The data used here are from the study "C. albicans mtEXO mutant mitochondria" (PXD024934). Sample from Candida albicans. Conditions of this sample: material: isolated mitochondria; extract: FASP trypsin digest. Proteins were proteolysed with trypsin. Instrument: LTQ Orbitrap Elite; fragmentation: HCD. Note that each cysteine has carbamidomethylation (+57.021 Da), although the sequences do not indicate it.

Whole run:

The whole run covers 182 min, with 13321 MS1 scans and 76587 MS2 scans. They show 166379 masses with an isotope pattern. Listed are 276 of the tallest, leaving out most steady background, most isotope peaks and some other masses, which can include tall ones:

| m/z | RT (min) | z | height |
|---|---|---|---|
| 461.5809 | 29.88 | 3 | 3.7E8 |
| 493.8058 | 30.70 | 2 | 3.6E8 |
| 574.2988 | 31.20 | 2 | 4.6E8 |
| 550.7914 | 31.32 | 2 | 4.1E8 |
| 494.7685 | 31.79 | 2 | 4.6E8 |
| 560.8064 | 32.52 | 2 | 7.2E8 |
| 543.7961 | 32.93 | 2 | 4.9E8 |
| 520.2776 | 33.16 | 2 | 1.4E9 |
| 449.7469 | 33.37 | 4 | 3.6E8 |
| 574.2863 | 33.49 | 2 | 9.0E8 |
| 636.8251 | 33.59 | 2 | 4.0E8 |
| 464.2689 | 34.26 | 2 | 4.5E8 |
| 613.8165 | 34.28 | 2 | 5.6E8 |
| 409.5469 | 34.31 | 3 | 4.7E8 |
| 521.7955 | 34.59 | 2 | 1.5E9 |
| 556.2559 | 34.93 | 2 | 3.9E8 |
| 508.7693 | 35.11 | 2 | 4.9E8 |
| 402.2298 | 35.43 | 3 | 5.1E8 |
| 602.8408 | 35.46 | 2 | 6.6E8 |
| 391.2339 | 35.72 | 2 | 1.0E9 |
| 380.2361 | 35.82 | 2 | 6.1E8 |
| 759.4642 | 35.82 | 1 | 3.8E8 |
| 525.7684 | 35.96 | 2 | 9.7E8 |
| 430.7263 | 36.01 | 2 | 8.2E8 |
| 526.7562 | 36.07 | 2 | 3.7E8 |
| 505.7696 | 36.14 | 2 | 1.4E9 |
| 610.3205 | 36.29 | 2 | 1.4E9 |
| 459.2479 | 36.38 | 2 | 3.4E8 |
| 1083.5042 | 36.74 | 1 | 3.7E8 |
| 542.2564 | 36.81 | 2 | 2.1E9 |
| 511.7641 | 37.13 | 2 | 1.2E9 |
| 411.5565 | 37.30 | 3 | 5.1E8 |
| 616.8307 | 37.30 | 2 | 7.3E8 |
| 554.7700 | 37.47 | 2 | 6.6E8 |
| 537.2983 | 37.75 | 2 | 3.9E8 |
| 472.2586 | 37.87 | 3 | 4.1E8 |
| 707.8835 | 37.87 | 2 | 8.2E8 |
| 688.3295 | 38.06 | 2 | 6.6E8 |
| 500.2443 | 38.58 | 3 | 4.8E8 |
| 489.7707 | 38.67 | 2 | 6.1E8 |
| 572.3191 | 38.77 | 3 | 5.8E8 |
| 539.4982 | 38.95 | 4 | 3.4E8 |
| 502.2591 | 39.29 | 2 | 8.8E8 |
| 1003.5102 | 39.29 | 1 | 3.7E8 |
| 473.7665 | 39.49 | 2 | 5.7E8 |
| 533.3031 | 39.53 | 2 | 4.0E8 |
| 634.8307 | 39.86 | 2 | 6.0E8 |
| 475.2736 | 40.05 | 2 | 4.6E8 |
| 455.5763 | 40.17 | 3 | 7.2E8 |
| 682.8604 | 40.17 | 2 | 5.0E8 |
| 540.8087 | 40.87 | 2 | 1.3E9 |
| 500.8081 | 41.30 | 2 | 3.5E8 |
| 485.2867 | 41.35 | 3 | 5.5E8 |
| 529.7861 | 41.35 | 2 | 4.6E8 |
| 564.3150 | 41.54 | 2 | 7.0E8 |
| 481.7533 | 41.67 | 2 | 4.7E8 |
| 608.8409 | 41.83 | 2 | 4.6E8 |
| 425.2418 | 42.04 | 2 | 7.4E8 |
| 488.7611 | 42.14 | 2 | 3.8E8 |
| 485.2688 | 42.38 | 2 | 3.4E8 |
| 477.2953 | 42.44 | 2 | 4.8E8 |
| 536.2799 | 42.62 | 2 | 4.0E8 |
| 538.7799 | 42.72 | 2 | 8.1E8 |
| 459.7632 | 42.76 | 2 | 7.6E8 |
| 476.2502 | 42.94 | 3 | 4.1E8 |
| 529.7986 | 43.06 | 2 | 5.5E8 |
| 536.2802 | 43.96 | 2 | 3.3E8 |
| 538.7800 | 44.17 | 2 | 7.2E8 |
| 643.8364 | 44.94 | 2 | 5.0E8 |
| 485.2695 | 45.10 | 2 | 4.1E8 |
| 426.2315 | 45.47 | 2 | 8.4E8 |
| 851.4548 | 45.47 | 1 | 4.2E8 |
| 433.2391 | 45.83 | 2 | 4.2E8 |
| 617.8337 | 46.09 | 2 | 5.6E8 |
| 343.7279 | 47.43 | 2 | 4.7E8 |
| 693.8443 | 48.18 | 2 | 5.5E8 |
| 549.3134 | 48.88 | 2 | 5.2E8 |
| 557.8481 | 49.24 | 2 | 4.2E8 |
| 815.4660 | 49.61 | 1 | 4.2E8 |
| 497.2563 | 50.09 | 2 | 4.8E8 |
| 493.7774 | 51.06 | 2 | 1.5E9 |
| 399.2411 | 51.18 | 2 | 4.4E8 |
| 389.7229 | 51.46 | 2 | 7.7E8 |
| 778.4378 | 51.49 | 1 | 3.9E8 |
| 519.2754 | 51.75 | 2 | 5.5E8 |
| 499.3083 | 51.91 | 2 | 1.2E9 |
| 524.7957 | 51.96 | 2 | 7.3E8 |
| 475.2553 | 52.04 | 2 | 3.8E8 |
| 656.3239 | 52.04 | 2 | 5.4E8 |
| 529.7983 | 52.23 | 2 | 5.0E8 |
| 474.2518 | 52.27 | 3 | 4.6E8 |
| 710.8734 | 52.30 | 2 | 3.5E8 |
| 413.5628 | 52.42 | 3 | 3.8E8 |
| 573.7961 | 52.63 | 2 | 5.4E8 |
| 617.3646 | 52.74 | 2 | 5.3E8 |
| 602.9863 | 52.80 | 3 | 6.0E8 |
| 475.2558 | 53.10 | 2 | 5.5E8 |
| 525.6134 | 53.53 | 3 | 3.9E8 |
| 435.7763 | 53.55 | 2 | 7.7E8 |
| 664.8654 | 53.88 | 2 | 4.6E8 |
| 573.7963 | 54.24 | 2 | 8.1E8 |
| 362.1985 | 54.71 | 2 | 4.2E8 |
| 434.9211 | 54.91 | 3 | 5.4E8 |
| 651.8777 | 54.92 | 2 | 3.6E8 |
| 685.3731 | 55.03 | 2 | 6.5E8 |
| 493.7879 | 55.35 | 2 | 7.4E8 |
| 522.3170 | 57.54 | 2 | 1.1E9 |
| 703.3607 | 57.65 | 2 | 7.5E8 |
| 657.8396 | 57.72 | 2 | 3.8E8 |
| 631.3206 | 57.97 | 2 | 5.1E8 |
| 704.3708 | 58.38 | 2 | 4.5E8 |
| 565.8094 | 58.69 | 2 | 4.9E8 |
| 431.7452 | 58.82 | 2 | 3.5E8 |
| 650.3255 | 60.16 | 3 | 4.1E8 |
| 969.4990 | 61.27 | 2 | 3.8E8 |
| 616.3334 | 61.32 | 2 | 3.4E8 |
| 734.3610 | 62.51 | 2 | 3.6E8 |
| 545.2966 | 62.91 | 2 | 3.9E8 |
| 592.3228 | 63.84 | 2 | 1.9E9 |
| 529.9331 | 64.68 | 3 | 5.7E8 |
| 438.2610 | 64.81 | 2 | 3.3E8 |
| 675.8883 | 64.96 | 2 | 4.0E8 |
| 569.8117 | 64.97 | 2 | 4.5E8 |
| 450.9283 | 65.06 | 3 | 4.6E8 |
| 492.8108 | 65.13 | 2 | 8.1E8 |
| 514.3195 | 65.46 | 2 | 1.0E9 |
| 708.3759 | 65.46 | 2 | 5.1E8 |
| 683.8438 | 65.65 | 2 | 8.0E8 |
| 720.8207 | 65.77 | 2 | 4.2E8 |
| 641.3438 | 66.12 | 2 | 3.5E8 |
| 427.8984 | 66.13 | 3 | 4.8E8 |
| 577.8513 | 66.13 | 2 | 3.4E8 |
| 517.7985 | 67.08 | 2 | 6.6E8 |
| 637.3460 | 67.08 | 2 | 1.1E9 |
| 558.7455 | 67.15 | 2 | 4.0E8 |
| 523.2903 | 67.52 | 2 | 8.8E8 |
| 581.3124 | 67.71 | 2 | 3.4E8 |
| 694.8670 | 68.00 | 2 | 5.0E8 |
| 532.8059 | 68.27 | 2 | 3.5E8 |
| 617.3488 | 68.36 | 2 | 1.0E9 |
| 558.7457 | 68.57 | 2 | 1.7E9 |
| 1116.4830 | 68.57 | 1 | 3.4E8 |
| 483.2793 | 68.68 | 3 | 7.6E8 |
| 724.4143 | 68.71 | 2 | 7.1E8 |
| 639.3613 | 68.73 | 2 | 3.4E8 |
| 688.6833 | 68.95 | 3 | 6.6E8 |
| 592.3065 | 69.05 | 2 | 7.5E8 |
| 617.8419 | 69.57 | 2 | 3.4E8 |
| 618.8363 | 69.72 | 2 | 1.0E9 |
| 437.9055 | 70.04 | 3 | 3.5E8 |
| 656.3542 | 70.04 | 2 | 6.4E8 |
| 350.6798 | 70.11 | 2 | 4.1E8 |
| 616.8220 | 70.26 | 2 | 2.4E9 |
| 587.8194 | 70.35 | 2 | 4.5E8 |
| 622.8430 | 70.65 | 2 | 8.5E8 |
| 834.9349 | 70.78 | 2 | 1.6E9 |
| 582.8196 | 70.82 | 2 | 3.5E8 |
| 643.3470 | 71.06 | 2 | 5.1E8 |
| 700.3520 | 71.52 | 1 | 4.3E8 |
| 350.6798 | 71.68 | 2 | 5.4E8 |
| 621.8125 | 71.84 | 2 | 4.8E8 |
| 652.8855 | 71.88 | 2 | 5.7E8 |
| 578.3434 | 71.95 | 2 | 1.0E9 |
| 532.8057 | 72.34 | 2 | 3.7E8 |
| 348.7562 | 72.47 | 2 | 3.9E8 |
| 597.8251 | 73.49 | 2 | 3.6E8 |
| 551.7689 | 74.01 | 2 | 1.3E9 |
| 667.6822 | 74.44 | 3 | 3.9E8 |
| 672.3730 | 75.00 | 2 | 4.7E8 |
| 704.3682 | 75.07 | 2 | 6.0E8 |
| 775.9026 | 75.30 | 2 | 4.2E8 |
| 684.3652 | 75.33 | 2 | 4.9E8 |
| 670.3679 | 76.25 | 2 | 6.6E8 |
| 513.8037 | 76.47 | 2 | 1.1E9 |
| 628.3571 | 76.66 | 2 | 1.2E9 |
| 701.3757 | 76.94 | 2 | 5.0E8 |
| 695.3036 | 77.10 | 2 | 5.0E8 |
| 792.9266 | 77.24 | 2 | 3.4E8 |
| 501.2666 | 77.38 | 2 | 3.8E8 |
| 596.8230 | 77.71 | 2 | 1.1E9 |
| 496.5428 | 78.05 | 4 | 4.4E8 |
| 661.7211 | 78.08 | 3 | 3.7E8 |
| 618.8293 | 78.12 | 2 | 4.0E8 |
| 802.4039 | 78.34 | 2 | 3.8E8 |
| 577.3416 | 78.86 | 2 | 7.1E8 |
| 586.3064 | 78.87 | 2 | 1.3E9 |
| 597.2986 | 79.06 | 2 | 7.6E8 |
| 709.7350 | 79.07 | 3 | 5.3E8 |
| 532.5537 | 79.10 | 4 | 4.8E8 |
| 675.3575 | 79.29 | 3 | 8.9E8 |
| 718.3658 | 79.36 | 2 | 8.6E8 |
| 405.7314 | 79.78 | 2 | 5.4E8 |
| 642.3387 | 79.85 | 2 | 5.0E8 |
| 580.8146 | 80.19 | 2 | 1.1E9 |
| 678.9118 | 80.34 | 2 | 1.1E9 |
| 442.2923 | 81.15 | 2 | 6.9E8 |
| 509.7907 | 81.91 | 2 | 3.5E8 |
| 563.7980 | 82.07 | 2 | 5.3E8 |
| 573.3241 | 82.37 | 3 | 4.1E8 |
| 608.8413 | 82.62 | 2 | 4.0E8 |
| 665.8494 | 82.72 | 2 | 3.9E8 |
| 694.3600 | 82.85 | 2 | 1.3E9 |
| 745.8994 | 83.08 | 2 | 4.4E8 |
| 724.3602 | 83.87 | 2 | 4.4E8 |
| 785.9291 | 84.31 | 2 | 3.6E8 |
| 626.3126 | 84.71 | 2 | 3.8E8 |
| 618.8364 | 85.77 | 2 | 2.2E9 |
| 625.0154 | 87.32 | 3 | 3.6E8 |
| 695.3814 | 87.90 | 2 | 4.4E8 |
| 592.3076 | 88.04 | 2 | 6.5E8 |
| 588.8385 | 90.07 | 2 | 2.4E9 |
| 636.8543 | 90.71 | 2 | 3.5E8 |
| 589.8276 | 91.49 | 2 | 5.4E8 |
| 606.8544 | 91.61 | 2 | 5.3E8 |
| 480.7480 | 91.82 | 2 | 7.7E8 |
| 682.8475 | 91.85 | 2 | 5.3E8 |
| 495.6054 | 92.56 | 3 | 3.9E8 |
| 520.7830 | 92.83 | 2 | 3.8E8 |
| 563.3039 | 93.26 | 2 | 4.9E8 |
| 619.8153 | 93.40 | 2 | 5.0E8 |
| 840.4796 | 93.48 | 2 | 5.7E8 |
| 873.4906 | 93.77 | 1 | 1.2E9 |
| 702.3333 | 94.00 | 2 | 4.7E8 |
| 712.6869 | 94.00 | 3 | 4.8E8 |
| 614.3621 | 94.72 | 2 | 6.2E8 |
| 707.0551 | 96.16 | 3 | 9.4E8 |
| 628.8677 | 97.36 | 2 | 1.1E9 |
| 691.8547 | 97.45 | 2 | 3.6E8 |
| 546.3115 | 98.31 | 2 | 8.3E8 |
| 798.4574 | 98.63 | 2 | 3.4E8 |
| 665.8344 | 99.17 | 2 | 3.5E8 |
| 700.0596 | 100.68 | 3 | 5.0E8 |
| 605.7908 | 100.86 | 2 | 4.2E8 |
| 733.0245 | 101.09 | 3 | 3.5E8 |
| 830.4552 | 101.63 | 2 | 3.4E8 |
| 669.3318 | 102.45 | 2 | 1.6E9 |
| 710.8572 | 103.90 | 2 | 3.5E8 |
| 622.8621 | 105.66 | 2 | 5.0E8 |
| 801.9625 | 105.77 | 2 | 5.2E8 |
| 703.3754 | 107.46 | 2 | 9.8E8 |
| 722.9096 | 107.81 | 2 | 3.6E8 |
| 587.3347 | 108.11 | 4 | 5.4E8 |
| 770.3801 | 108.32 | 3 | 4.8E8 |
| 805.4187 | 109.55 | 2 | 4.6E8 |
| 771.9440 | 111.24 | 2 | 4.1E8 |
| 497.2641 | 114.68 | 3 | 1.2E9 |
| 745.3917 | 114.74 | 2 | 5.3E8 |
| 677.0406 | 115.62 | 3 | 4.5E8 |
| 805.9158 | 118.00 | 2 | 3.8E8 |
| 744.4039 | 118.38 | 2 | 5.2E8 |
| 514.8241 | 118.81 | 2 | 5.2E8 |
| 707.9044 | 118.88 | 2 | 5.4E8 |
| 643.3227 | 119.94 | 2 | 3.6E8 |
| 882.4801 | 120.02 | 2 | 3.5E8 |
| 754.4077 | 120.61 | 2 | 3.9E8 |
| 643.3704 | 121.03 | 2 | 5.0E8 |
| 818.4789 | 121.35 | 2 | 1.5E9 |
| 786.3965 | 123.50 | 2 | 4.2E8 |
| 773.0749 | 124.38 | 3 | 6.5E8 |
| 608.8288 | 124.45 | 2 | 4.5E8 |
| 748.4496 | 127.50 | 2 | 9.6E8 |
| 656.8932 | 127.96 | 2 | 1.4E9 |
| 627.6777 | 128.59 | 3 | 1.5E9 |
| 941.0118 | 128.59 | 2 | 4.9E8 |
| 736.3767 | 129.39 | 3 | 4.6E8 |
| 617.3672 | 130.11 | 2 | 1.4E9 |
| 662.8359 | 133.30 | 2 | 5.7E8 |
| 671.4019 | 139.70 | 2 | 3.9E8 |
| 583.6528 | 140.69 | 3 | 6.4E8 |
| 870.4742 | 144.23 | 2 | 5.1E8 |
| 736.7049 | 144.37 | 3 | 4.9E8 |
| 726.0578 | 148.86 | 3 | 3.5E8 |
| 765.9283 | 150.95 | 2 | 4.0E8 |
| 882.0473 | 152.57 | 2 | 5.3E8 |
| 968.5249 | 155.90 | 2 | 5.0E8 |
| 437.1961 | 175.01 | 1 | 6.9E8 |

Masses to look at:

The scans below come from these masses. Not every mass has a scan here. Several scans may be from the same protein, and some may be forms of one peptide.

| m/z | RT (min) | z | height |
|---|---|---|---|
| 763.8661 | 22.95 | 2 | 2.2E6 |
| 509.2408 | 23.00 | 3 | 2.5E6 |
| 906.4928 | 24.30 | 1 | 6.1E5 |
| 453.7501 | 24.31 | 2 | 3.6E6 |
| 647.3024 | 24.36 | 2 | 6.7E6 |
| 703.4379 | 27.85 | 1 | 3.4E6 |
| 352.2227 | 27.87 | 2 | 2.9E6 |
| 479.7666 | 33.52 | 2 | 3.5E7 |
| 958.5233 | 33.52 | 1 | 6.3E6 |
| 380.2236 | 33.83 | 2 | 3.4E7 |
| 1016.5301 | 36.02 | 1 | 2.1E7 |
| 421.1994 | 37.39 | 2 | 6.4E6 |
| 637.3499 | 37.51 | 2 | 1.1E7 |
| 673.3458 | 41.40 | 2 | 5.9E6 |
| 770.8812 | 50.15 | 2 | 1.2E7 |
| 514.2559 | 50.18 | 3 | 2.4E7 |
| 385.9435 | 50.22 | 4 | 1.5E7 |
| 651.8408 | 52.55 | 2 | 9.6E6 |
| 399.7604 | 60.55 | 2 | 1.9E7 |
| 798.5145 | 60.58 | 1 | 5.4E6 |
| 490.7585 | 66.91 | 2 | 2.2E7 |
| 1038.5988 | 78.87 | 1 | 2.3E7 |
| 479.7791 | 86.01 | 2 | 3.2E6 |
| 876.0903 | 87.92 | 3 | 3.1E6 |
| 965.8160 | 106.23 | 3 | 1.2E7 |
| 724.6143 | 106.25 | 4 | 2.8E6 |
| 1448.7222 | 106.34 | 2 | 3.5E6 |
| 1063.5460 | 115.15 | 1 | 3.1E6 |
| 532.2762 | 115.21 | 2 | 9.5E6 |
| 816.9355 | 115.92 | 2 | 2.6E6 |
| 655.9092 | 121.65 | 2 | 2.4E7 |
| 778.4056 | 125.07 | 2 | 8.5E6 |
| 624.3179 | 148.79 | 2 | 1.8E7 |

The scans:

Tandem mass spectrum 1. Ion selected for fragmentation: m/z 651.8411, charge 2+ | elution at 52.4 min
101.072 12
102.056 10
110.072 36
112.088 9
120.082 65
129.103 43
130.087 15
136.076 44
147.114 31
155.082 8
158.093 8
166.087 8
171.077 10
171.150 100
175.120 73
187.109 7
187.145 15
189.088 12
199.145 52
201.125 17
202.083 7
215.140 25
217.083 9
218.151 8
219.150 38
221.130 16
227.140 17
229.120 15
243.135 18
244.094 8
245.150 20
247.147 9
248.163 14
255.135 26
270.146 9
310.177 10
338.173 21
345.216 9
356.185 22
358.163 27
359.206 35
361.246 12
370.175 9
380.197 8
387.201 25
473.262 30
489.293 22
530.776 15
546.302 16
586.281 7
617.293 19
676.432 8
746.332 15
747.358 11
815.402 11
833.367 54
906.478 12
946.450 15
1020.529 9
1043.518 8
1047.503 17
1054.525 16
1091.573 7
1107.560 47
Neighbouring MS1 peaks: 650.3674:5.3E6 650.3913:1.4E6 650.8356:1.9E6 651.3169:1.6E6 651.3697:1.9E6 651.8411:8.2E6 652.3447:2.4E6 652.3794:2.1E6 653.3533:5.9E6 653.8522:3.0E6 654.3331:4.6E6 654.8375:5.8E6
Ranking:
- LEDIDLDTGRR - 0.99
Interpreted peaks: 175.120 -> y1 | 359.206 -> y6^2 | 473.262 -> y8^2 | 358.163 -> b3 | 215.140 -> a2 | 489.293 -> y4 | 243.135 -> b2 | 530.776 -> y9^2 | 815.402 -> y7-17 | 102.056 -> imm(E) | 112.088 -> imm(R-17) | 158.093 -> y1-17 | 1043.518 -> y9-17 | 586.281 -> b5

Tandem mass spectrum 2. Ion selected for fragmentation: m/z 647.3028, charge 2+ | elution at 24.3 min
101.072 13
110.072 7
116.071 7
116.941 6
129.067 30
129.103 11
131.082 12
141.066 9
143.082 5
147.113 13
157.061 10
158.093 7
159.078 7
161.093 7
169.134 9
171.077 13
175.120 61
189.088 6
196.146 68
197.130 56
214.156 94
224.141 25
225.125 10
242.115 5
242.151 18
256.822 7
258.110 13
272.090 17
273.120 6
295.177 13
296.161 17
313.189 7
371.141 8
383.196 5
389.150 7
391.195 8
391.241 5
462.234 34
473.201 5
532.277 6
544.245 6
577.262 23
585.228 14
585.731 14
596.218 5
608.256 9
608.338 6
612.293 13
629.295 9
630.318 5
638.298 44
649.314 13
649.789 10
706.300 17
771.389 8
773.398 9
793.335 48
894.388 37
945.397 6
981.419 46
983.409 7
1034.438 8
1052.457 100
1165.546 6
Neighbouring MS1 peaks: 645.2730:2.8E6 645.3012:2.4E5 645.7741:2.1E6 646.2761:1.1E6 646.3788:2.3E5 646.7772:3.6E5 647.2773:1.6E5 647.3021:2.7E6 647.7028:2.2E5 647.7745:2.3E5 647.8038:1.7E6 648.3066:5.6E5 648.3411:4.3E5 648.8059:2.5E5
Ranking:
- QIASTSEDATDR - 0.99
Interpreted peaks: 1052.457 -> y10 | 214.156 -> a2 | 175.120 -> y1 | 793.335 -> y7 | 981.419 -> y9 | 638.298 -> precursor-18^2 | 894.388 -> y8 | 462.234 -> y4 | 224.141 -> b2-18 | 577.262 -> y5 | 242.151 -> b2 | 296.161 -> b3-17 | 706.300 -> y6 | 171.077 -> int ST-18 | 101.072 -> a1 | 295.177 -> b3-18 | 131.082 -> int AS-28 | 225.125 -> b2-17 | 141.066 -> int AS-18 | 391.195 -> y3 | 1034.438 -> y10-18 | 313.189 -> b3 | 161.093 -> int ST-28 | 158.093 -> y1-17 | 159.078 -> int AS | 1165.546 -> y11 | 189.088 -> int ST | 273.120 -> y2-17 | 383.196 -> b4-17

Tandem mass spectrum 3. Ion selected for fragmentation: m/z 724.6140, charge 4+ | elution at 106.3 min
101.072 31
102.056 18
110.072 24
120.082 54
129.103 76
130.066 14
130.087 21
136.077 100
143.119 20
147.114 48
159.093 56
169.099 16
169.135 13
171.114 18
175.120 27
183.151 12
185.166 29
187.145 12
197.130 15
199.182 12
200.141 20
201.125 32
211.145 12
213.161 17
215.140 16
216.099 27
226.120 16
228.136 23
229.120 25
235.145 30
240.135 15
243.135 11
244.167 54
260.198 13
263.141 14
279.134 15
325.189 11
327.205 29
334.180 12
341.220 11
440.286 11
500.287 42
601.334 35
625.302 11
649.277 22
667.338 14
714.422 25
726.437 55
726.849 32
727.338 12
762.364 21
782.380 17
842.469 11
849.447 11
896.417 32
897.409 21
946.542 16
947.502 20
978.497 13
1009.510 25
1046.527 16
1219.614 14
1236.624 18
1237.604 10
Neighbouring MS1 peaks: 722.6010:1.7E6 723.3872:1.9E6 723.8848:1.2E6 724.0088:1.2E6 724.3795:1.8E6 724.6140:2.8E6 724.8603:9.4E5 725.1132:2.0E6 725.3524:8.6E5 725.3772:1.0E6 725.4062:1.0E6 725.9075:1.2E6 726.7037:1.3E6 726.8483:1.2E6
Ranking:
- VYNSFKPMNLEEQGIDTSQLTPVER - 0.90
Interpreted peaks: 136.077 -> imm(Y) | 120.082 -> imm(F) | 500.287 -> y4 | 601.334 -> y5 | 726.849 -> b12^2 | 101.072 -> imm(Q) | 235.145 -> a2 | 175.120 -> y1 | 714.422 -> y6 | 102.056 -> imm(E) | 263.141 -> b2
Likely co-fragmented peptide: VLNLINDSEYLR (2+, m/z 724.90): 213.161 -> b2 | 327.205 -> b3 | 440.286 -> b4 | 896.417 -> y7 | 1236.624 -> y10

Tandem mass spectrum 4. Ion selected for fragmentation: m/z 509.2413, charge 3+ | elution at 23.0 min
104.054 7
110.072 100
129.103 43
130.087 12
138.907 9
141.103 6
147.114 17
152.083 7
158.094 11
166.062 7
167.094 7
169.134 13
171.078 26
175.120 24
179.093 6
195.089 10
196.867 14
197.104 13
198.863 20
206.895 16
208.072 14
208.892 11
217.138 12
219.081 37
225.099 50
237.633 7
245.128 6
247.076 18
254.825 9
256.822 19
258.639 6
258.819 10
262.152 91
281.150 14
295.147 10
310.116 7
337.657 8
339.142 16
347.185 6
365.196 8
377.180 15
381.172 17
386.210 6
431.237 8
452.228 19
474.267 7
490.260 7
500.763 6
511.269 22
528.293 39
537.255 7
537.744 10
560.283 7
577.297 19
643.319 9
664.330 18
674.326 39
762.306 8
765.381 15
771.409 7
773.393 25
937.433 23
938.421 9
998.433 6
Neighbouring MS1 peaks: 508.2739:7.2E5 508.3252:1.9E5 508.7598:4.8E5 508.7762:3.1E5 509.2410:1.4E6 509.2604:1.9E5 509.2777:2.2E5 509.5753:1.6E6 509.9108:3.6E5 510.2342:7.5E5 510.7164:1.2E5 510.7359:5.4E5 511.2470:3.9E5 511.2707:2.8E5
Ranking:
- SHNIHGDTSSLDSR - 0.99
Interpreted peaks: 110.072 -> imm(H) | 262.152 -> y2 | 225.099 -> b2 | 175.120 -> y1 | 937.433 -> y9 | 452.228 -> b4 | 577.297 -> y5 | 664.330 -> y6 | 381.172 -> b7^2 | 339.142 -> b3 | 765.381 -> y7 | 377.180 -> y3 | 197.104 -> a2 | 158.094 -> y1-17 | 195.089 -> int HG | 537.744 -> y10^2 | 295.147 -> b5^2 | 365.196 -> int HNI | 167.094 -> int HG-28 | 490.260 -> y4 | 310.116 -> int HGD | 245.128 -> y2-17

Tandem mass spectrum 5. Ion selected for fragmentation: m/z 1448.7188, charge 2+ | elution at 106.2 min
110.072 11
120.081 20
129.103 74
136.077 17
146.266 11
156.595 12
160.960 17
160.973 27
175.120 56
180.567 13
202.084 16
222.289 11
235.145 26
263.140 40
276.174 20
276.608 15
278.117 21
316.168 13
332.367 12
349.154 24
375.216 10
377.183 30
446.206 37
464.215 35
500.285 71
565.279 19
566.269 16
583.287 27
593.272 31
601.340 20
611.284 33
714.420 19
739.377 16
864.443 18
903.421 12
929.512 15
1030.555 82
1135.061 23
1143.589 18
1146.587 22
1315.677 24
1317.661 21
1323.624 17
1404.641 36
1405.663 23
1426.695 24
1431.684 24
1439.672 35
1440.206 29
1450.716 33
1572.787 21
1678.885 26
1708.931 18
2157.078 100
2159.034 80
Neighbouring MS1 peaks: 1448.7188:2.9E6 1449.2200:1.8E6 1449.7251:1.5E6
Ranking:
- VYNSFKPMNLEEQGIDTSQLTPVER isolated at M+1 - 0.99
Interpreted peaks: 2157.078 -> y19 | 1030.555 -> y9 | 500.285 -> y4 | 175.120 -> y1 | 263.140 -> b2 | 446.206 -> b4-18 | 464.215 -> b4 | 611.284 -> b5 | 593.272 -> b5-18 | 377.183 -> b3 | 583.287 -> a5 | 235.145 -> a2 | 1426.695 -> y13-17 | 1315.677 -> y12 | 349.154 -> int NSF | 1572.787 -> y14 | 278.117 -> int YN | 120.081 -> imm(F) | 276.174 -> int FK | 601.340 -> y5 | 714.420 -> y6 | 1323.624 -> b11 | 136.077 -> imm(Y) | 739.377 -> b6 | 202.084 -> int NS | 929.512 -> y8

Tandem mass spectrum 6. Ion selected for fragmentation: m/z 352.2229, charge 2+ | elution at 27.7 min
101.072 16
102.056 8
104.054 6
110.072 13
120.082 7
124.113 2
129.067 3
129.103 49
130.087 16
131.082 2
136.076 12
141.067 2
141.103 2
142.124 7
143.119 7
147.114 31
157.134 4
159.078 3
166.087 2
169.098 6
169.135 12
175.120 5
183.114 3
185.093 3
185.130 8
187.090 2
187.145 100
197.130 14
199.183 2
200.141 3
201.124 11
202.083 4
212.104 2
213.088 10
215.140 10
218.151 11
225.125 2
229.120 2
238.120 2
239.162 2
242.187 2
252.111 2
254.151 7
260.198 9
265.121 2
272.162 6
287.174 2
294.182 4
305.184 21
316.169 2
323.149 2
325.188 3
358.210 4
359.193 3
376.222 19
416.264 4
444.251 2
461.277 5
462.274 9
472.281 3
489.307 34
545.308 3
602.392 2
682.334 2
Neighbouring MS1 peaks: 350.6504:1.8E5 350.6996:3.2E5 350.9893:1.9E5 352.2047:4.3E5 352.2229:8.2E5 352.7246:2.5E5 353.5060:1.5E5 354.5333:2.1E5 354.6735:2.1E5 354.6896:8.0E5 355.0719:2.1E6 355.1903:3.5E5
Ranking:
- TIIASAK - 0.99
Interpreted peaks: 187.145 -> a2 | 129.103 -> y1-18 | 489.307 -> y5 | 147.114 -> y1 | 305.184 -> y3 | 376.222 -> y4 | 130.087 -> y1-17 | 197.130 -> b2-18 | 201.124 -> y2-17 | 218.151 -> y2 | 215.140 -> b2 | 185.130 -> int IA | 254.151 -> int IAS-18 | 272.162 -> int IAS | 157.134 -> int IA-28 | 358.210 -> y4-18 | 200.141 -> y2-18 | 359.193 -> y4-17 | 159.078 -> int AS | 472.281 -> y5-17 | 287.174 -> y3-18 | 141.067 -> int AS-18 | 602.392 -> y6 | 131.082 -> int AS-28

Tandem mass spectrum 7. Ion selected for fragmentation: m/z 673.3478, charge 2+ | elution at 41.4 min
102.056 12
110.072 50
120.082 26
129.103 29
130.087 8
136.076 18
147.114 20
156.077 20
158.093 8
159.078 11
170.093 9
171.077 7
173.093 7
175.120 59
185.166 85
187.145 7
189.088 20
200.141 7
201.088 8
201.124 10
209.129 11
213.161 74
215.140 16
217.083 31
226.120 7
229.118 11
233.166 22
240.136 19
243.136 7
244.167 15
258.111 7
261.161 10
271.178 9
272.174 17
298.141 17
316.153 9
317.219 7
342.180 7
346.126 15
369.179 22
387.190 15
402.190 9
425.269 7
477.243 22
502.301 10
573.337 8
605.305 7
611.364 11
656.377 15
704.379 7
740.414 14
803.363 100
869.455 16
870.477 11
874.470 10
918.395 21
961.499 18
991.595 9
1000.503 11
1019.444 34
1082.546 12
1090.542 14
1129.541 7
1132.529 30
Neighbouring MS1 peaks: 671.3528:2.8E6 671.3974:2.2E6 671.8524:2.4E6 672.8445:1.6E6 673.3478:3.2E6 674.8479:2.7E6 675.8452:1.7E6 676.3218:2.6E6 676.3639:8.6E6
Ranking:
- VIITDPNDSTNR isolated at M+1 - 0.99
Interpreted peaks: 803.363 -> y7 | 185.166 -> a2 | 213.161 -> b2 | 175.120 -> y1 | 1019.444 -> y9 | 1132.529 -> y10 | 477.243 -> y4 | 918.395 -> y8 | 402.190 -> y7^2 | 158.093 -> y1-17

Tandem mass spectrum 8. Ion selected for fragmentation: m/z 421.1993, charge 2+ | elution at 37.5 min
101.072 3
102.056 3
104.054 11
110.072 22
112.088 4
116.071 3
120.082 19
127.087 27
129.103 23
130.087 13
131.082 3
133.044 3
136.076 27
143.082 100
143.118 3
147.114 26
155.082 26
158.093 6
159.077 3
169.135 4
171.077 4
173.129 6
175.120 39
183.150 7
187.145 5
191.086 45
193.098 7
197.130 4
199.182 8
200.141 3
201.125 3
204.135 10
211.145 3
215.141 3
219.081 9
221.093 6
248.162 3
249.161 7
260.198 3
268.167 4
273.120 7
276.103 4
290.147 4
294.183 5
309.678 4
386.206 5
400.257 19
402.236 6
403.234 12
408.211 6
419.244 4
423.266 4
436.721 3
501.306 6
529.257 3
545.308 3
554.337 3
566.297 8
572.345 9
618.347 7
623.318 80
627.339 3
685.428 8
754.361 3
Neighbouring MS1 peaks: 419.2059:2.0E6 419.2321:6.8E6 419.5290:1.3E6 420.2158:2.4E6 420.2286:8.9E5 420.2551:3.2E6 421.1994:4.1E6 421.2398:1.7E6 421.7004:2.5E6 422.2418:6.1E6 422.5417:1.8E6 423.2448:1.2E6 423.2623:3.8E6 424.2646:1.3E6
Ranking:
- SMGYIDR - 0.99
Interpreted peaks: 623.318 -> y5 | 191.086 -> a2 | 175.120 -> y1 | 136.076 -> imm(Y) | 403.234 -> y3 | 104.054 -> imm(M) | 219.081 -> b2 | 566.297 -> y4 | 273.120 -> y2-17 | 158.093 -> y1-17 | 386.206 -> y3-17 | 112.088 -> imm(R-17) | 276.103 -> b3 | 290.147 -> y2 | 754.361 -> y6
Likely co-fragmented peptide: GPLATPVGK (2+, m/z 420.26): 147.114 -> y1 | 155.082 -> b2 | 204.135 -> y2 | 268.167 -> b3 | 400.257 -> y4 | 501.306 -> y5 | 572.345 -> y6 | 685.428 -> y7

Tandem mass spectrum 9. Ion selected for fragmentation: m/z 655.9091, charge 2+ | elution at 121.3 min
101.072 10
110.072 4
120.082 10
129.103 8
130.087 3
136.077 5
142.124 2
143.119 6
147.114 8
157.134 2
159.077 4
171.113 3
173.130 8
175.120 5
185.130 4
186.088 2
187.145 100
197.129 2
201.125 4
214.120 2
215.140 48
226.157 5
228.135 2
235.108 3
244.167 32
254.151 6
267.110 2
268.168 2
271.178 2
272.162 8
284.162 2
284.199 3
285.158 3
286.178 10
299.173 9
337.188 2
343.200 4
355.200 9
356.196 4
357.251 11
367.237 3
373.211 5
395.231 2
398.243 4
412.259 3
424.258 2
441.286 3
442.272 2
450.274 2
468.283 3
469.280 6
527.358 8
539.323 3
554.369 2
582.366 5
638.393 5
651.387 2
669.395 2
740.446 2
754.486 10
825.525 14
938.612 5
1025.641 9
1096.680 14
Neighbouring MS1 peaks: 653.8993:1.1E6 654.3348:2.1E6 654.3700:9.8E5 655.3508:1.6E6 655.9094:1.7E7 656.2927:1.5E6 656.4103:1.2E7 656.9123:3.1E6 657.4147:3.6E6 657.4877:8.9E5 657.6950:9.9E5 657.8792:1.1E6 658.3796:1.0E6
Ranking:
- TLASLAVQGLLPK - 0.99
Interpreted peaks: 187.145 -> a2 | 215.140 -> b2 | 244.167 -> y2 | 825.525 -> y8 | 1096.680 -> y11 | 357.251 -> y3 | 286.178 -> b3 | 754.486 -> y7 | 101.072 -> imm(Q) | 355.200 -> b4-18 | 299.173 -> int AVQ | 1025.641 -> y10 | 147.114 -> y1 | 129.103 -> y1-18 | 173.130 -> int SL-28 | 527.358 -> y5 | 272.162 -> int LAS | 254.151 -> int LAS-18 | 143.119 -> int AV-28 | 373.211 -> b4 | 226.157 -> y2-18 | 938.612 -> y9 | 638.393 -> b7-18 | 201.125 -> int SL | 356.196 -> int AVQG | 343.200 -> int ASLA | 159.077 -> int AS | 185.130 -> int LA | 398.243 -> int VQGL | 130.087 -> y1-17 | 412.259 -> int LAVQ | 171.113 -> int AV | 285.158 -> int VQG | 539.323 -> b6-18 | 284.199 -> int LAV | 468.283 -> b5-18 | 228.135 -> int VQ | 186.088 -> int QG | 268.168 -> b3-18 | 197.129 -> b2-18 | 157.134 -> int LA-28

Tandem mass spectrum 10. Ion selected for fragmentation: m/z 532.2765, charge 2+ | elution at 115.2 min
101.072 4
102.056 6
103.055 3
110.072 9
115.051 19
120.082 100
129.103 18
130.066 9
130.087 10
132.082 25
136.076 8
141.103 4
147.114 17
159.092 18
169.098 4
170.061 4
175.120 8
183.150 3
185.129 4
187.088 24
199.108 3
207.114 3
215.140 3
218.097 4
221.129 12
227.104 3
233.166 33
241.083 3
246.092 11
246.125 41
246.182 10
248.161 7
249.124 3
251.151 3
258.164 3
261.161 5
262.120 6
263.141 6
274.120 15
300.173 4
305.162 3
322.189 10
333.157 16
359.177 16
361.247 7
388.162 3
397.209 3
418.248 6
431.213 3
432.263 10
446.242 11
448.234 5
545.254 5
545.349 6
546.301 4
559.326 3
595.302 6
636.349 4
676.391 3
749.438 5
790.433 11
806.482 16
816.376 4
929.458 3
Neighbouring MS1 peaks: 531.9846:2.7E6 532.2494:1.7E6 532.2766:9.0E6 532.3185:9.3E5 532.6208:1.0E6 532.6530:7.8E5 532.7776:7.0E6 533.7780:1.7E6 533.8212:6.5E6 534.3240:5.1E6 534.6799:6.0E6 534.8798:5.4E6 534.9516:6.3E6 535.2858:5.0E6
Ranking:
- SWNMLWVK - 0.99
Interpreted peaks: 246.125 -> a2 | 159.092 -> imm(W) | 129.103 -> y1-18 | 147.114 -> y1 | 359.177 -> int NML | 274.120 -> b2 | 790.433 -> y6 | 432.263 -> y3 | 246.182 -> y2 | 130.087 -> y1-17 | 545.349 -> y4 | 545.254 -> int WNML | 676.391 -> y5 | 431.213 -> int MLW | 388.162 -> b3

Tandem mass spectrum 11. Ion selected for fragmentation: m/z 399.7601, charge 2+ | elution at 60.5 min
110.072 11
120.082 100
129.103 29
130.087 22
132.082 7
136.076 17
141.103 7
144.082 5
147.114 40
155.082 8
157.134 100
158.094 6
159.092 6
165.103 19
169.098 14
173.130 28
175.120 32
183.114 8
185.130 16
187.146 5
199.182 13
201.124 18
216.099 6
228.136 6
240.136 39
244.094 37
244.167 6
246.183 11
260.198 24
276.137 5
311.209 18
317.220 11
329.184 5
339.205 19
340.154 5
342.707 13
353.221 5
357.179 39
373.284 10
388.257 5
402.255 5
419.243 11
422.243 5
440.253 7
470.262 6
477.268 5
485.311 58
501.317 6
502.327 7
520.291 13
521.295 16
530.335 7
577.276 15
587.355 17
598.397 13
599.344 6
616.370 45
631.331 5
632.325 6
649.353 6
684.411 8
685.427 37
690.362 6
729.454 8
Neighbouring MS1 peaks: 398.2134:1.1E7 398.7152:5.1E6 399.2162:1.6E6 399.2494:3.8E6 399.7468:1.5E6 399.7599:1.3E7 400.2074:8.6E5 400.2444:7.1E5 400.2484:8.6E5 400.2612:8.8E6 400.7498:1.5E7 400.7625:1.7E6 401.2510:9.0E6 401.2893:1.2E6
Ranking:
- ISLPAAVK - 0.98
Interpreted peaks: 485.311 -> y5 | 147.114 -> y1 | 240.136 -> int PAA | 685.427 -> y7 | 129.103 -> y1-18 | 173.130 -> a2 | 130.087 -> y1-17 | 339.205 -> int PAAV | 201.124 -> b2 | 598.397 -> y6 | 317.220 -> y3 | 246.183 -> y2 | 183.114 -> b2-18 | 388.257 -> y4 | 353.221 -> int LPAA
Likely co-fragmented peptide: ALNELLK (2+, m/z 400.75): 185.130 -> b2 | 260.198 -> y2 | 373.284 -> y3 | 502.327 -> y4 | 616.370 -> y5 | 729.454 -> y6

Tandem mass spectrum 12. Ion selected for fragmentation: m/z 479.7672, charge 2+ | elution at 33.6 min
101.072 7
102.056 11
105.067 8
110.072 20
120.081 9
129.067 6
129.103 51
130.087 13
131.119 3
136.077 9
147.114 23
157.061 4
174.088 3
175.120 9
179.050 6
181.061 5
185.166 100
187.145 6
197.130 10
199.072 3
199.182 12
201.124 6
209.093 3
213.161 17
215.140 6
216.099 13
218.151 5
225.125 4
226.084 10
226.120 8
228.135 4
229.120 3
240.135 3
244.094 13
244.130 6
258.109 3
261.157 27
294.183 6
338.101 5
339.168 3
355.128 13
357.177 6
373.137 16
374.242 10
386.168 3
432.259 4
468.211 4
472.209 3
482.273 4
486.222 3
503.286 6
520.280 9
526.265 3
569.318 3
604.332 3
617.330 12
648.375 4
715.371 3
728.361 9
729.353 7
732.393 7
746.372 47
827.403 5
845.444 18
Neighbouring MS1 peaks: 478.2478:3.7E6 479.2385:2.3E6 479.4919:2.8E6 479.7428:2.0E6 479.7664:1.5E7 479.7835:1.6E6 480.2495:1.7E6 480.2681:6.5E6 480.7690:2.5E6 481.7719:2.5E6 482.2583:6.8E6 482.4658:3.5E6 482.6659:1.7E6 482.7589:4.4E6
Ranking:
- LVENELNK - 0.99
Interpreted peaks: 185.166 -> a2 | 129.103 -> y1-18 | 746.372 -> y6 | 261.157 -> y2 | 147.114 -> y1 | 845.444 -> y7 | 213.161 -> b2 | 373.137 -> int ENE | 130.087 -> y1-17 | 216.099 -> int EN-28 | 355.128 -> int ENE-18 | 244.094 -> int EN | 617.330 -> y5 | 102.056 -> imm(E) | 374.242 -> y3 | 226.084 -> int EN-18 | 728.361 -> y6-18 | 729.353 -> y6-17 | 244.130 -> y2-17 | 201.124 -> int VE-28 | 503.286 -> y4 | 357.177 -> int NEL | 228.135 -> int LN | 472.209 -> int VENE | 339.168 -> int NEL-18 | 486.222 -> int ENEL | 229.120 -> int VE

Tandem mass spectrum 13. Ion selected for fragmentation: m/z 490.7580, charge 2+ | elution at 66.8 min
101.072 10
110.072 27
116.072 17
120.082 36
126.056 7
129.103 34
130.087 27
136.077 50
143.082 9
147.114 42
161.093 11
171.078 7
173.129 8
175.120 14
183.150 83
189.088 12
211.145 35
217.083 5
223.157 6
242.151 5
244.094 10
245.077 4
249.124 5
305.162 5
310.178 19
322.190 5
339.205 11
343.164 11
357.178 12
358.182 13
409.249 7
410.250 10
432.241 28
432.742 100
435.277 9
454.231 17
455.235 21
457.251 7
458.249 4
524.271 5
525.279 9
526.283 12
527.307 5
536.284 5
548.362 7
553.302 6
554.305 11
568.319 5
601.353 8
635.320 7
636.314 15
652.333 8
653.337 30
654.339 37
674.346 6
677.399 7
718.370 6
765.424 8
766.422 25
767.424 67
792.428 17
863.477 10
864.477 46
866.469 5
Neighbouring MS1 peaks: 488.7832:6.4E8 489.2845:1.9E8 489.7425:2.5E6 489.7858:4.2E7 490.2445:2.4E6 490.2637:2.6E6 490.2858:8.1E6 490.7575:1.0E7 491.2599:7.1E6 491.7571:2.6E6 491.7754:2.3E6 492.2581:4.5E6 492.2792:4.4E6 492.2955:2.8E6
Ranking:
- STDEIIFR - 0.90
Interpreted peaks: 120.082 -> imm(F) | 792.428 -> y6 | 175.120 -> y1 | 189.088 -> b2 | 161.093 -> a2 | 339.205 -> y5^2 | 435.277 -> y3 | 677.399 -> y5 | 548.362 -> y4 | 171.078 -> b2-18 | 322.190 -> y2 | 305.162 -> y2-17

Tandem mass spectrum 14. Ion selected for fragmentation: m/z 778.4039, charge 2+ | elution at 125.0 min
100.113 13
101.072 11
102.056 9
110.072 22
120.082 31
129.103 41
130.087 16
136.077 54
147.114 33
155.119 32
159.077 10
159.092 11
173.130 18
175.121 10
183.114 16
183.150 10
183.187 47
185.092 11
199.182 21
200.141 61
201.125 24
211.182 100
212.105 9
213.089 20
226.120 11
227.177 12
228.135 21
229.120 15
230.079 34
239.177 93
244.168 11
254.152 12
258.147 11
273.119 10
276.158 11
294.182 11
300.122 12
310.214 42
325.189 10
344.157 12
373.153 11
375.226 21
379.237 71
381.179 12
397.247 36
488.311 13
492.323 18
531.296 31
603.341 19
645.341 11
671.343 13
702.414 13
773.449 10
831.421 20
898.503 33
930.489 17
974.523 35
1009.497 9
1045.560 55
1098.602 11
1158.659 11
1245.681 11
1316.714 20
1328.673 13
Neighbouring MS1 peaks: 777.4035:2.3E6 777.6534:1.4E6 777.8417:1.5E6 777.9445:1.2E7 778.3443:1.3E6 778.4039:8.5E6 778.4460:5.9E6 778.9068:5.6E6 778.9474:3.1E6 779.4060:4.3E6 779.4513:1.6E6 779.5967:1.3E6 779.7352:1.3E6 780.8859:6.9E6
Ranking:
- NLPDSVVWNPWTK - 0.99
Interpreted peaks: 200.141 -> a2 | 129.103 -> y1-18 | 147.114 -> y1 | 531.296 -> y4 | 228.135 -> b2 | 831.421 -> y6 | 930.489 -> y7 | 130.087 -> y1-17 | 1328.673 -> y11 | 159.092 -> imm(W) | 645.341 -> y5 | 325.189 -> b3

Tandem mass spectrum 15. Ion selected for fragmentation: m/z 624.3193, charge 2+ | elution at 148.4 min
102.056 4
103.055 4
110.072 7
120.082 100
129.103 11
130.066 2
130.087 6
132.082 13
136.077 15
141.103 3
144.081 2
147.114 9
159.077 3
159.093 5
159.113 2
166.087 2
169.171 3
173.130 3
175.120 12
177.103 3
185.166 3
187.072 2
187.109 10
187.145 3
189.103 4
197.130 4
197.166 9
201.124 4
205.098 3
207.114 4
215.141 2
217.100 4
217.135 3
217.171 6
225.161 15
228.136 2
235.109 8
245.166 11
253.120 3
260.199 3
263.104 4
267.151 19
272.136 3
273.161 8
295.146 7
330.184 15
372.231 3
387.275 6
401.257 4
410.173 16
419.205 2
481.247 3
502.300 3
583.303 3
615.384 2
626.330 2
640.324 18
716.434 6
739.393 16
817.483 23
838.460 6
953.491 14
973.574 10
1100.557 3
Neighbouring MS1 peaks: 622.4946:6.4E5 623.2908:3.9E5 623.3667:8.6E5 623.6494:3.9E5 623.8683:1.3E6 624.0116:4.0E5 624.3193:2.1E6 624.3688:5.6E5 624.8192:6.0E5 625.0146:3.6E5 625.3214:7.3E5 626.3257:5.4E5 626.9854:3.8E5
Ranking:
- FFDVVGFFNR - 0.99
Interpreted peaks: 120.082 -> imm(F) | 267.151 -> a2 | 640.324 -> y5 | 410.173 -> b3 | 739.393 -> y6 | 953.491 -> y8 | 175.120 -> y1 | 235.109 -> int FD-28 | 295.146 -> b2 | 838.460 -> y7 | 263.104 -> int FD | 272.136 -> y2-17 | 1100.557 -> y9 | 177.103 -> int GF-28 | 205.098 -> int GF | 583.303 -> y4 | 419.205 -> y3-17

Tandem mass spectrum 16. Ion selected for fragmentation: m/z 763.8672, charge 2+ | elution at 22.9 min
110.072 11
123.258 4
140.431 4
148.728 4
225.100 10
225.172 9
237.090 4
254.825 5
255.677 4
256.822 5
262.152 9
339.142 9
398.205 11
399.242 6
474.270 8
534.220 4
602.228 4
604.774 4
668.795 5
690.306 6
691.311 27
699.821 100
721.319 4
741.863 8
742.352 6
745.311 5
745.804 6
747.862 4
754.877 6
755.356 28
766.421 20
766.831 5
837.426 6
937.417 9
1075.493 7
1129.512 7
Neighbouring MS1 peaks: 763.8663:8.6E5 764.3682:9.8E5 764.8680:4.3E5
Ranking:
- SHNIHGDTSSLDSR isolated at M+1 - 0.40
- other - 0.60
Interpreted peaks: 110.072 -> imm(H) | 225.100 -> b2 | 339.142 -> b3 | 937.417 -> y9 | 262.152 -> y2

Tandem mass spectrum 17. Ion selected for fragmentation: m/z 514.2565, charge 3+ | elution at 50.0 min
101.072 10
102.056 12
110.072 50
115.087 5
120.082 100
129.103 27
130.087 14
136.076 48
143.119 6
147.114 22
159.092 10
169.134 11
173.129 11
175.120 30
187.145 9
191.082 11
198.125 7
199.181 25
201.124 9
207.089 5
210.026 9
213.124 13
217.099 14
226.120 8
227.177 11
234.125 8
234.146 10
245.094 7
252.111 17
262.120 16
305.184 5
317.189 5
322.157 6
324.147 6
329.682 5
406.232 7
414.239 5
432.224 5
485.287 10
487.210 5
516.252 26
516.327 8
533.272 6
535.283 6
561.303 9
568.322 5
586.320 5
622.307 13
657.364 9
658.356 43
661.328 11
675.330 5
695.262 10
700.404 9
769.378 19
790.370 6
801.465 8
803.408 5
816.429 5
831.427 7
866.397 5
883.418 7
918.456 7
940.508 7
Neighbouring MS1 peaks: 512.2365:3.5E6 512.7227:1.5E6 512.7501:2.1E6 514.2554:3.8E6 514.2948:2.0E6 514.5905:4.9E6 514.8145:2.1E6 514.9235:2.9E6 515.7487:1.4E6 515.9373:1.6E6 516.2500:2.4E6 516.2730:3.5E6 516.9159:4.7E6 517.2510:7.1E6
Ranking:
- YWHNPGAFNHGLK - 0.90
Interpreted peaks: 120.082 -> imm(F) | 110.072 -> imm(H) | 136.076 -> imm(Y) | 129.103 -> y1-18 | 147.114 -> y1 | 130.087 -> y1-17 | 159.092 -> imm(W) | 226.120 -> int PGA | 940.508 -> y9 | 322.157 -> a2 | 487.210 -> b3 | 568.322 -> y5

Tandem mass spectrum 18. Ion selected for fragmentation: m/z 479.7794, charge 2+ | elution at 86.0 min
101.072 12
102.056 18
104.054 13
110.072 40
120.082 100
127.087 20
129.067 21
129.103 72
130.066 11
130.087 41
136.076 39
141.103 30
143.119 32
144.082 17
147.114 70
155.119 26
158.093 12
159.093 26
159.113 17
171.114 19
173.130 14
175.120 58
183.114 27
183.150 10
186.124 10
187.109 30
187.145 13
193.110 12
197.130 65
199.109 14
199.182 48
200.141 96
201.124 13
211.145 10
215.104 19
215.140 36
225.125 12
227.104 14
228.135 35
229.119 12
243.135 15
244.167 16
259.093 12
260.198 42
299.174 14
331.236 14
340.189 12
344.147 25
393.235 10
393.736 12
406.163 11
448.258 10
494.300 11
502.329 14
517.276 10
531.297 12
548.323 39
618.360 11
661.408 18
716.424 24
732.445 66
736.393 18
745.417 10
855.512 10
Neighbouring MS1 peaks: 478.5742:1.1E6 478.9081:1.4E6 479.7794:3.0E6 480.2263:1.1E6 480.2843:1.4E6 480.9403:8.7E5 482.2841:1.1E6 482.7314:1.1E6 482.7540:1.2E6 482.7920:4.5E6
Ranking:
- EIDVELLK - 0.95
Interpreted peaks: 129.103 -> y1-18 | 147.114 -> y1 | 260.198 -> y2 | 130.087 -> y1-17 | 215.140 -> a2 | 716.424 -> y6 | 102.056 -> a1 | 243.135 -> b2 | 502.329 -> y4 | 225.125 -> b2-18

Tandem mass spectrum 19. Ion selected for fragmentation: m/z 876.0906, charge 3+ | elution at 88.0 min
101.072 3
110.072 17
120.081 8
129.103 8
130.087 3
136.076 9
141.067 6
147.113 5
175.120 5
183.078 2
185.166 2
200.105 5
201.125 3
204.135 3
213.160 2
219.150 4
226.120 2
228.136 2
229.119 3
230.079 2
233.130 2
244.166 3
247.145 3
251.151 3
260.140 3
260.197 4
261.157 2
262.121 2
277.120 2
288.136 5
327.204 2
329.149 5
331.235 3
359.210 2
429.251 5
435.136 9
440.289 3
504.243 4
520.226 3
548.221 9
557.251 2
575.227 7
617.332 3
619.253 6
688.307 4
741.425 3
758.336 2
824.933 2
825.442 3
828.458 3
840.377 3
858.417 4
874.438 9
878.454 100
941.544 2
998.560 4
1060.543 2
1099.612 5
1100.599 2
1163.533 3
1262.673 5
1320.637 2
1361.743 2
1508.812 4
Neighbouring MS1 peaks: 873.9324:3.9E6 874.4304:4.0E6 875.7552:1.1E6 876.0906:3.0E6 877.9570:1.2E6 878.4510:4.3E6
Ranking:
- SGFHQMVCVEPGHVNSMVSLPAGGK isolated at M+1 - 0.85
- other - 0.15
Interpreted peaks: 110.072 -> imm(H) | 129.103 -> y1-18 | 120.081 -> imm(F) | 147.113 -> y1 | 429.251 -> y5 | 840.377 -> b15^2 | 130.087 -> y1-17 | 204.135 -> y2 | 101.072 -> imm(Q) | 261.157 -> y3 | 557.251 -> b5 | 1060.543 -> y11

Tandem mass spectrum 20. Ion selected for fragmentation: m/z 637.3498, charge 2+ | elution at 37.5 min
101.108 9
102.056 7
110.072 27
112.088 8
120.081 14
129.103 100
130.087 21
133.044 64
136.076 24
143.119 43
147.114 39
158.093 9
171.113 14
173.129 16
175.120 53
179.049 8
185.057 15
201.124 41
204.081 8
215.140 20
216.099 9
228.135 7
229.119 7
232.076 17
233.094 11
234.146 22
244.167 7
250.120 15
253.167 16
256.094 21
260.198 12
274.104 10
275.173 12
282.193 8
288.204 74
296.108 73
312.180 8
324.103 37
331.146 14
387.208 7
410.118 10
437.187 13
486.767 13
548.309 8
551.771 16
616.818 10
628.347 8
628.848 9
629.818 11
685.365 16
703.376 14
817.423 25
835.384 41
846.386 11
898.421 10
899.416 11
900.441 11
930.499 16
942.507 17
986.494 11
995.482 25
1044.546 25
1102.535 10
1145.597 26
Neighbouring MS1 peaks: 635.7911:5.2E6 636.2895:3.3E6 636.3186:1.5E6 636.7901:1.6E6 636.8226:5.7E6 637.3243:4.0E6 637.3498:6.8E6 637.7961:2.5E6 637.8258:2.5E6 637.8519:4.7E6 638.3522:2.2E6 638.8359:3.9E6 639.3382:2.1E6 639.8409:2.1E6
Ranking:
- KTNLNSVNDLR - 0.99
Interpreted peaks: 288.204 -> y2 | 175.120 -> y1 | 1145.597 -> y10 | 1044.546 -> y9 | 817.423 -> y7 | 685.365 -> y6-18 | 930.499 -> y8 | 703.376 -> y6 | 986.494 -> b9 | 101.108 -> a1 | 628.848 -> precursor-18^2 isotope | 158.093 -> y1-17 | 628.347 -> precursor-18^2 | 112.088 -> imm(R-17)
Likely co-fragmented peptide: GLCGSIHSQVSK (2+, m/z 636.82): 147.114 -> y1 | 171.113 -> b2 | 234.146 -> y2 | 331.146 -> b3 | 548.309 -> y5 | 942.507 -> y9 | 1102.535 -> y10

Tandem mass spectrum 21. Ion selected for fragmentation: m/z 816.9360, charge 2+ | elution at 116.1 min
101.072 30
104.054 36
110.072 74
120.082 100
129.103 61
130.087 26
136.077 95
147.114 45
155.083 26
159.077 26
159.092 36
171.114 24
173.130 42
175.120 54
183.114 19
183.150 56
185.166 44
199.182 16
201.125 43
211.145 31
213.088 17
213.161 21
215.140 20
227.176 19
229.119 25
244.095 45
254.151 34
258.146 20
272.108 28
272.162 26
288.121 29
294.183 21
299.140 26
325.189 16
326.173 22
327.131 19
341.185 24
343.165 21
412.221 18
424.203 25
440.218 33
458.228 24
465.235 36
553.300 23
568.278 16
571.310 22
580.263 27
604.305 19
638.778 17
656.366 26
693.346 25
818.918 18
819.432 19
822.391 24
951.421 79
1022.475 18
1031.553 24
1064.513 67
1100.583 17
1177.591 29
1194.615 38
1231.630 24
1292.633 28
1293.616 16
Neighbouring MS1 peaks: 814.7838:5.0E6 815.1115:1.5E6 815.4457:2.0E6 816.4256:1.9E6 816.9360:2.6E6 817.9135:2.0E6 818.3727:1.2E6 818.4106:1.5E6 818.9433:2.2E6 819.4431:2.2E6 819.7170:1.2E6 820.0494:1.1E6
Ranking:
- LDPIYNVTISLNDR - 0.90
Interpreted peaks: 136.077 -> imm(Y) | 175.120 -> y1 | 201.125 -> a2 | 1194.615 -> y10 | 1177.591 -> y10-17 | 229.119 -> b2 | 1031.553 -> y9 | 326.173 -> b3 | 604.305 -> y5
Likely co-fragmented peptide: LGTADLIEELDSSGSK (2+, m/z 817.91): 147.114 -> y1 | 171.114 -> b2 | 272.162 -> b3 | 458.228 -> b5 | 465.235 -> y5 | 571.310 -> b6 | 580.263 -> y6 | 693.346 -> y7 | 822.391 -> y8 | 1064.513 -> y10 | 1292.633 -> y12

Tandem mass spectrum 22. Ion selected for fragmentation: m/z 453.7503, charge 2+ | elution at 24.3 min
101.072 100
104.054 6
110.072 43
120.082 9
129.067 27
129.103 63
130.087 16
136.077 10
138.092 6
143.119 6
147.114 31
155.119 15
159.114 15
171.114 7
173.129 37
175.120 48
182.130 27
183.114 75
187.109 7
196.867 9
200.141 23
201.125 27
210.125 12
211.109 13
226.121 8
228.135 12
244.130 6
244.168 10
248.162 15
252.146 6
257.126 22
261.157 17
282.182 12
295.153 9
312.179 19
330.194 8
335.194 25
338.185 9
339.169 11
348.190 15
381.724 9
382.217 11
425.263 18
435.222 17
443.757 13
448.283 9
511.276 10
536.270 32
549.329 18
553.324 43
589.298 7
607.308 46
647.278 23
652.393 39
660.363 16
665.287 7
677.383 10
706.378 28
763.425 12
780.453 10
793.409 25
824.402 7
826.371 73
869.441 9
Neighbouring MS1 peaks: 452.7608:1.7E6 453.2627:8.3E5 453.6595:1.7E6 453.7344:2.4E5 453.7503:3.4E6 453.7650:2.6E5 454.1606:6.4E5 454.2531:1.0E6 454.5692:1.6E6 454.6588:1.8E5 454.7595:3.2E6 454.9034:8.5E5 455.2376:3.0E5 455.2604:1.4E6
Ranking:
- LSVATSSNK - 0.99
Interpreted peaks: 183.114 -> b2-18 | 129.103 -> y1-18 | 607.308 -> y6 | 173.129 -> a2 | 536.270 -> y5 | 147.114 -> y1 | 706.378 -> y7 | 201.125 -> b2 | 793.409 -> y8 | 261.157 -> y2 | 435.222 -> y4 | 130.087 -> y1-17 | 348.190 -> y3 | 282.182 -> b3-18 | 295.153 -> y6-18^2 | 589.298 -> y6-18 | 244.130 -> y2-17

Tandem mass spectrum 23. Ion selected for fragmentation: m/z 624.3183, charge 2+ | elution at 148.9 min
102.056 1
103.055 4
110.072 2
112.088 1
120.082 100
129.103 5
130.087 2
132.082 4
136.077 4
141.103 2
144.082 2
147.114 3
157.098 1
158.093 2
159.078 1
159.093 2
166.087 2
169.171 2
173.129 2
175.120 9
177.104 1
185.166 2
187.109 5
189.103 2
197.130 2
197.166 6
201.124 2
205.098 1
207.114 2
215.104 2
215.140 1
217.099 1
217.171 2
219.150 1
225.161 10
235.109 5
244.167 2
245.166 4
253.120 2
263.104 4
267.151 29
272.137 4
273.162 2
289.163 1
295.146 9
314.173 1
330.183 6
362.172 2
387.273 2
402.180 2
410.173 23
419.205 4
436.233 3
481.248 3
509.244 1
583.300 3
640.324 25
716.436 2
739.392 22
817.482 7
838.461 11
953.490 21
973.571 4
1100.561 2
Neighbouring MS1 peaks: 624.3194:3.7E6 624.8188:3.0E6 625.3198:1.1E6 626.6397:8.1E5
The same precursor as scan 15. The peaks in common include that scan's b3, y1, y4, y5, y6, y7, y8 and y9.
Ranking:
- FFDVVGFFNR - 0.99
Interpreted peaks: 120.082 -> imm(F) | 267.151 -> a2 | 640.324 -> y5 | 410.173 -> b3 | 739.392 -> y6 | 953.490 -> y8 | 838.461 -> y7 | 295.146 -> b2 | 175.120 -> y1 | 187.109 -> int DV-28 | 235.109 -> int FD-28 | 129.103 -> int VG-28 | 263.104 -> int FD | 419.205 -> y3-17 | 272.137 -> y2-17 | 583.300 -> y4 | 481.248 -> a4 | 436.233 -> y3 | 1100.561 -> y9 | 215.104 -> int DV | 362.172 -> int FDV | 158.093 -> y1-17 | 509.244 -> b4 | 112.088 -> imm(R-17) | 314.173 -> int DVV | 289.163 -> y2 | 157.098 -> int VG | 205.098 -> int GF | 177.104 -> int GF-28

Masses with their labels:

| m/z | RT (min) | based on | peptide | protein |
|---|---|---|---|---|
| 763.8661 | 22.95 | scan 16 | SHNIHGDTSSLDSR isolated at M+1 (only a guess) | GAP4, if the peptide is right |
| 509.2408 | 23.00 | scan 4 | SHNIHGDTSSLDSR | GAP4 |
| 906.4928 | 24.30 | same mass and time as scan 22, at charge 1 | LSVATSSNK | SPC2 |
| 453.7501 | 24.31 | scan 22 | LSVATSSNK | SPC2 |
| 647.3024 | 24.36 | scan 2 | QIASTSEDATDR | GAP4 |
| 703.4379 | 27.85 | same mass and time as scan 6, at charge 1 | TIIASAK | GAP4 |
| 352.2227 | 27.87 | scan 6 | TIIASAK | GAP4 |
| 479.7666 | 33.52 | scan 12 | LVENELNK | SPC2 |
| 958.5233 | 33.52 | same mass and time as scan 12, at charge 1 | LVENELNK | SPC2 |
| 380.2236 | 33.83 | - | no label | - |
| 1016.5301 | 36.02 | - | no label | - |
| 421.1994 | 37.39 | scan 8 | SMGYIDR | GAP4 |
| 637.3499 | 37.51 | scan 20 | KTNLNSVNDLR | SPC2 |
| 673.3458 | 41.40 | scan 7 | VIITDPNDSTNR isolated at M+1 | Glucose-6-phosphate 1-epimerase (Q5A1Q0) |
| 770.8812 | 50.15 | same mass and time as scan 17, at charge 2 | YWHNPGAFNHGLK | GAP4 |
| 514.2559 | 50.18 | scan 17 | YWHNPGAFNHGLK | GAP4 |
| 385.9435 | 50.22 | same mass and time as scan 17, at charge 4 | YWHNPGAFNHGLK | GAP4 |
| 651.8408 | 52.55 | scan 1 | LEDIDLDTGRR | GAP4 |
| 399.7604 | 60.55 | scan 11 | ISLPAAVK | GAP4 |
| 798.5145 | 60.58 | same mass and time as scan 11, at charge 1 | ISLPAAVK | GAP4 |
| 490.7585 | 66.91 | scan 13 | STDEIIFR | GAP4 |
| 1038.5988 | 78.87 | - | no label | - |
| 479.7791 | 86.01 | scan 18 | EIDVELLK | GAP4 |
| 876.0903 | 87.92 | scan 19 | SGFHQMVCVEPGHVNSMVSLPAGGK isolated at M+1 | Glucose-6-phosphate 1-epimerase (Q5A1Q0) |
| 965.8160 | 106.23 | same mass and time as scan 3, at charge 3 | VYNSFKPMNLEEQGIDTSQLTPVER | GAP4 |
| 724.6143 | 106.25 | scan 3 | VYNSFKPMNLEEQGIDTSQLTPVER | GAP4 |
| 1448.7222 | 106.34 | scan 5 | VYNSFKPMNLEEQGIDTSQLTPVER isolated at M+1 | GAP4 |
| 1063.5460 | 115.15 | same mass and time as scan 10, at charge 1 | SWNMLWVK | GAP4 |
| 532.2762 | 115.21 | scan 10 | SWNMLWVK | GAP4 |
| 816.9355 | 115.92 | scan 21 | LDPIYNVTISLNDR | SPC2 |
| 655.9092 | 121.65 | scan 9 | TLASLAVQGLLPK | GAP4 |
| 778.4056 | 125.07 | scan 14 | NLPDSVVWNPWTK | Glucose-6-phosphate 1-epimerase (Q5A1Q0) |
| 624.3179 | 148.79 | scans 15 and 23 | FFDVVGFFNR | SPC2 |

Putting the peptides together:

- Scans 1, 2, 3, 4, 5, 6, 8, 9, 10, 11, 13, 17 and 18: 12 peptides of S-adenosylmethionine permease GAP4 (GAP4, Q59WB3). These scans cover residues 24-49, 65-96, 277-289, 320-327, 404-423, 488-495 and 557-583 of its 607 residues. Scan 16 may belong here too.
- Scans 7, 14 and 19: 3 peptides of Glucose-6-phosphate 1-epimerase (CAALFM_C501230CA, Q5A1Q0). These scans cover residues 10-21, 231-243 and 255-279 of its 299 residues.
- Scans 12, 15, 20, 21, 22 and 23: 5 peptides of Signal peptidase complex subunit 2 (SPC2, Q59SJ1). These scans cover residues 6-16, 108-130, 141-150 and 156-163 of its 169 residues.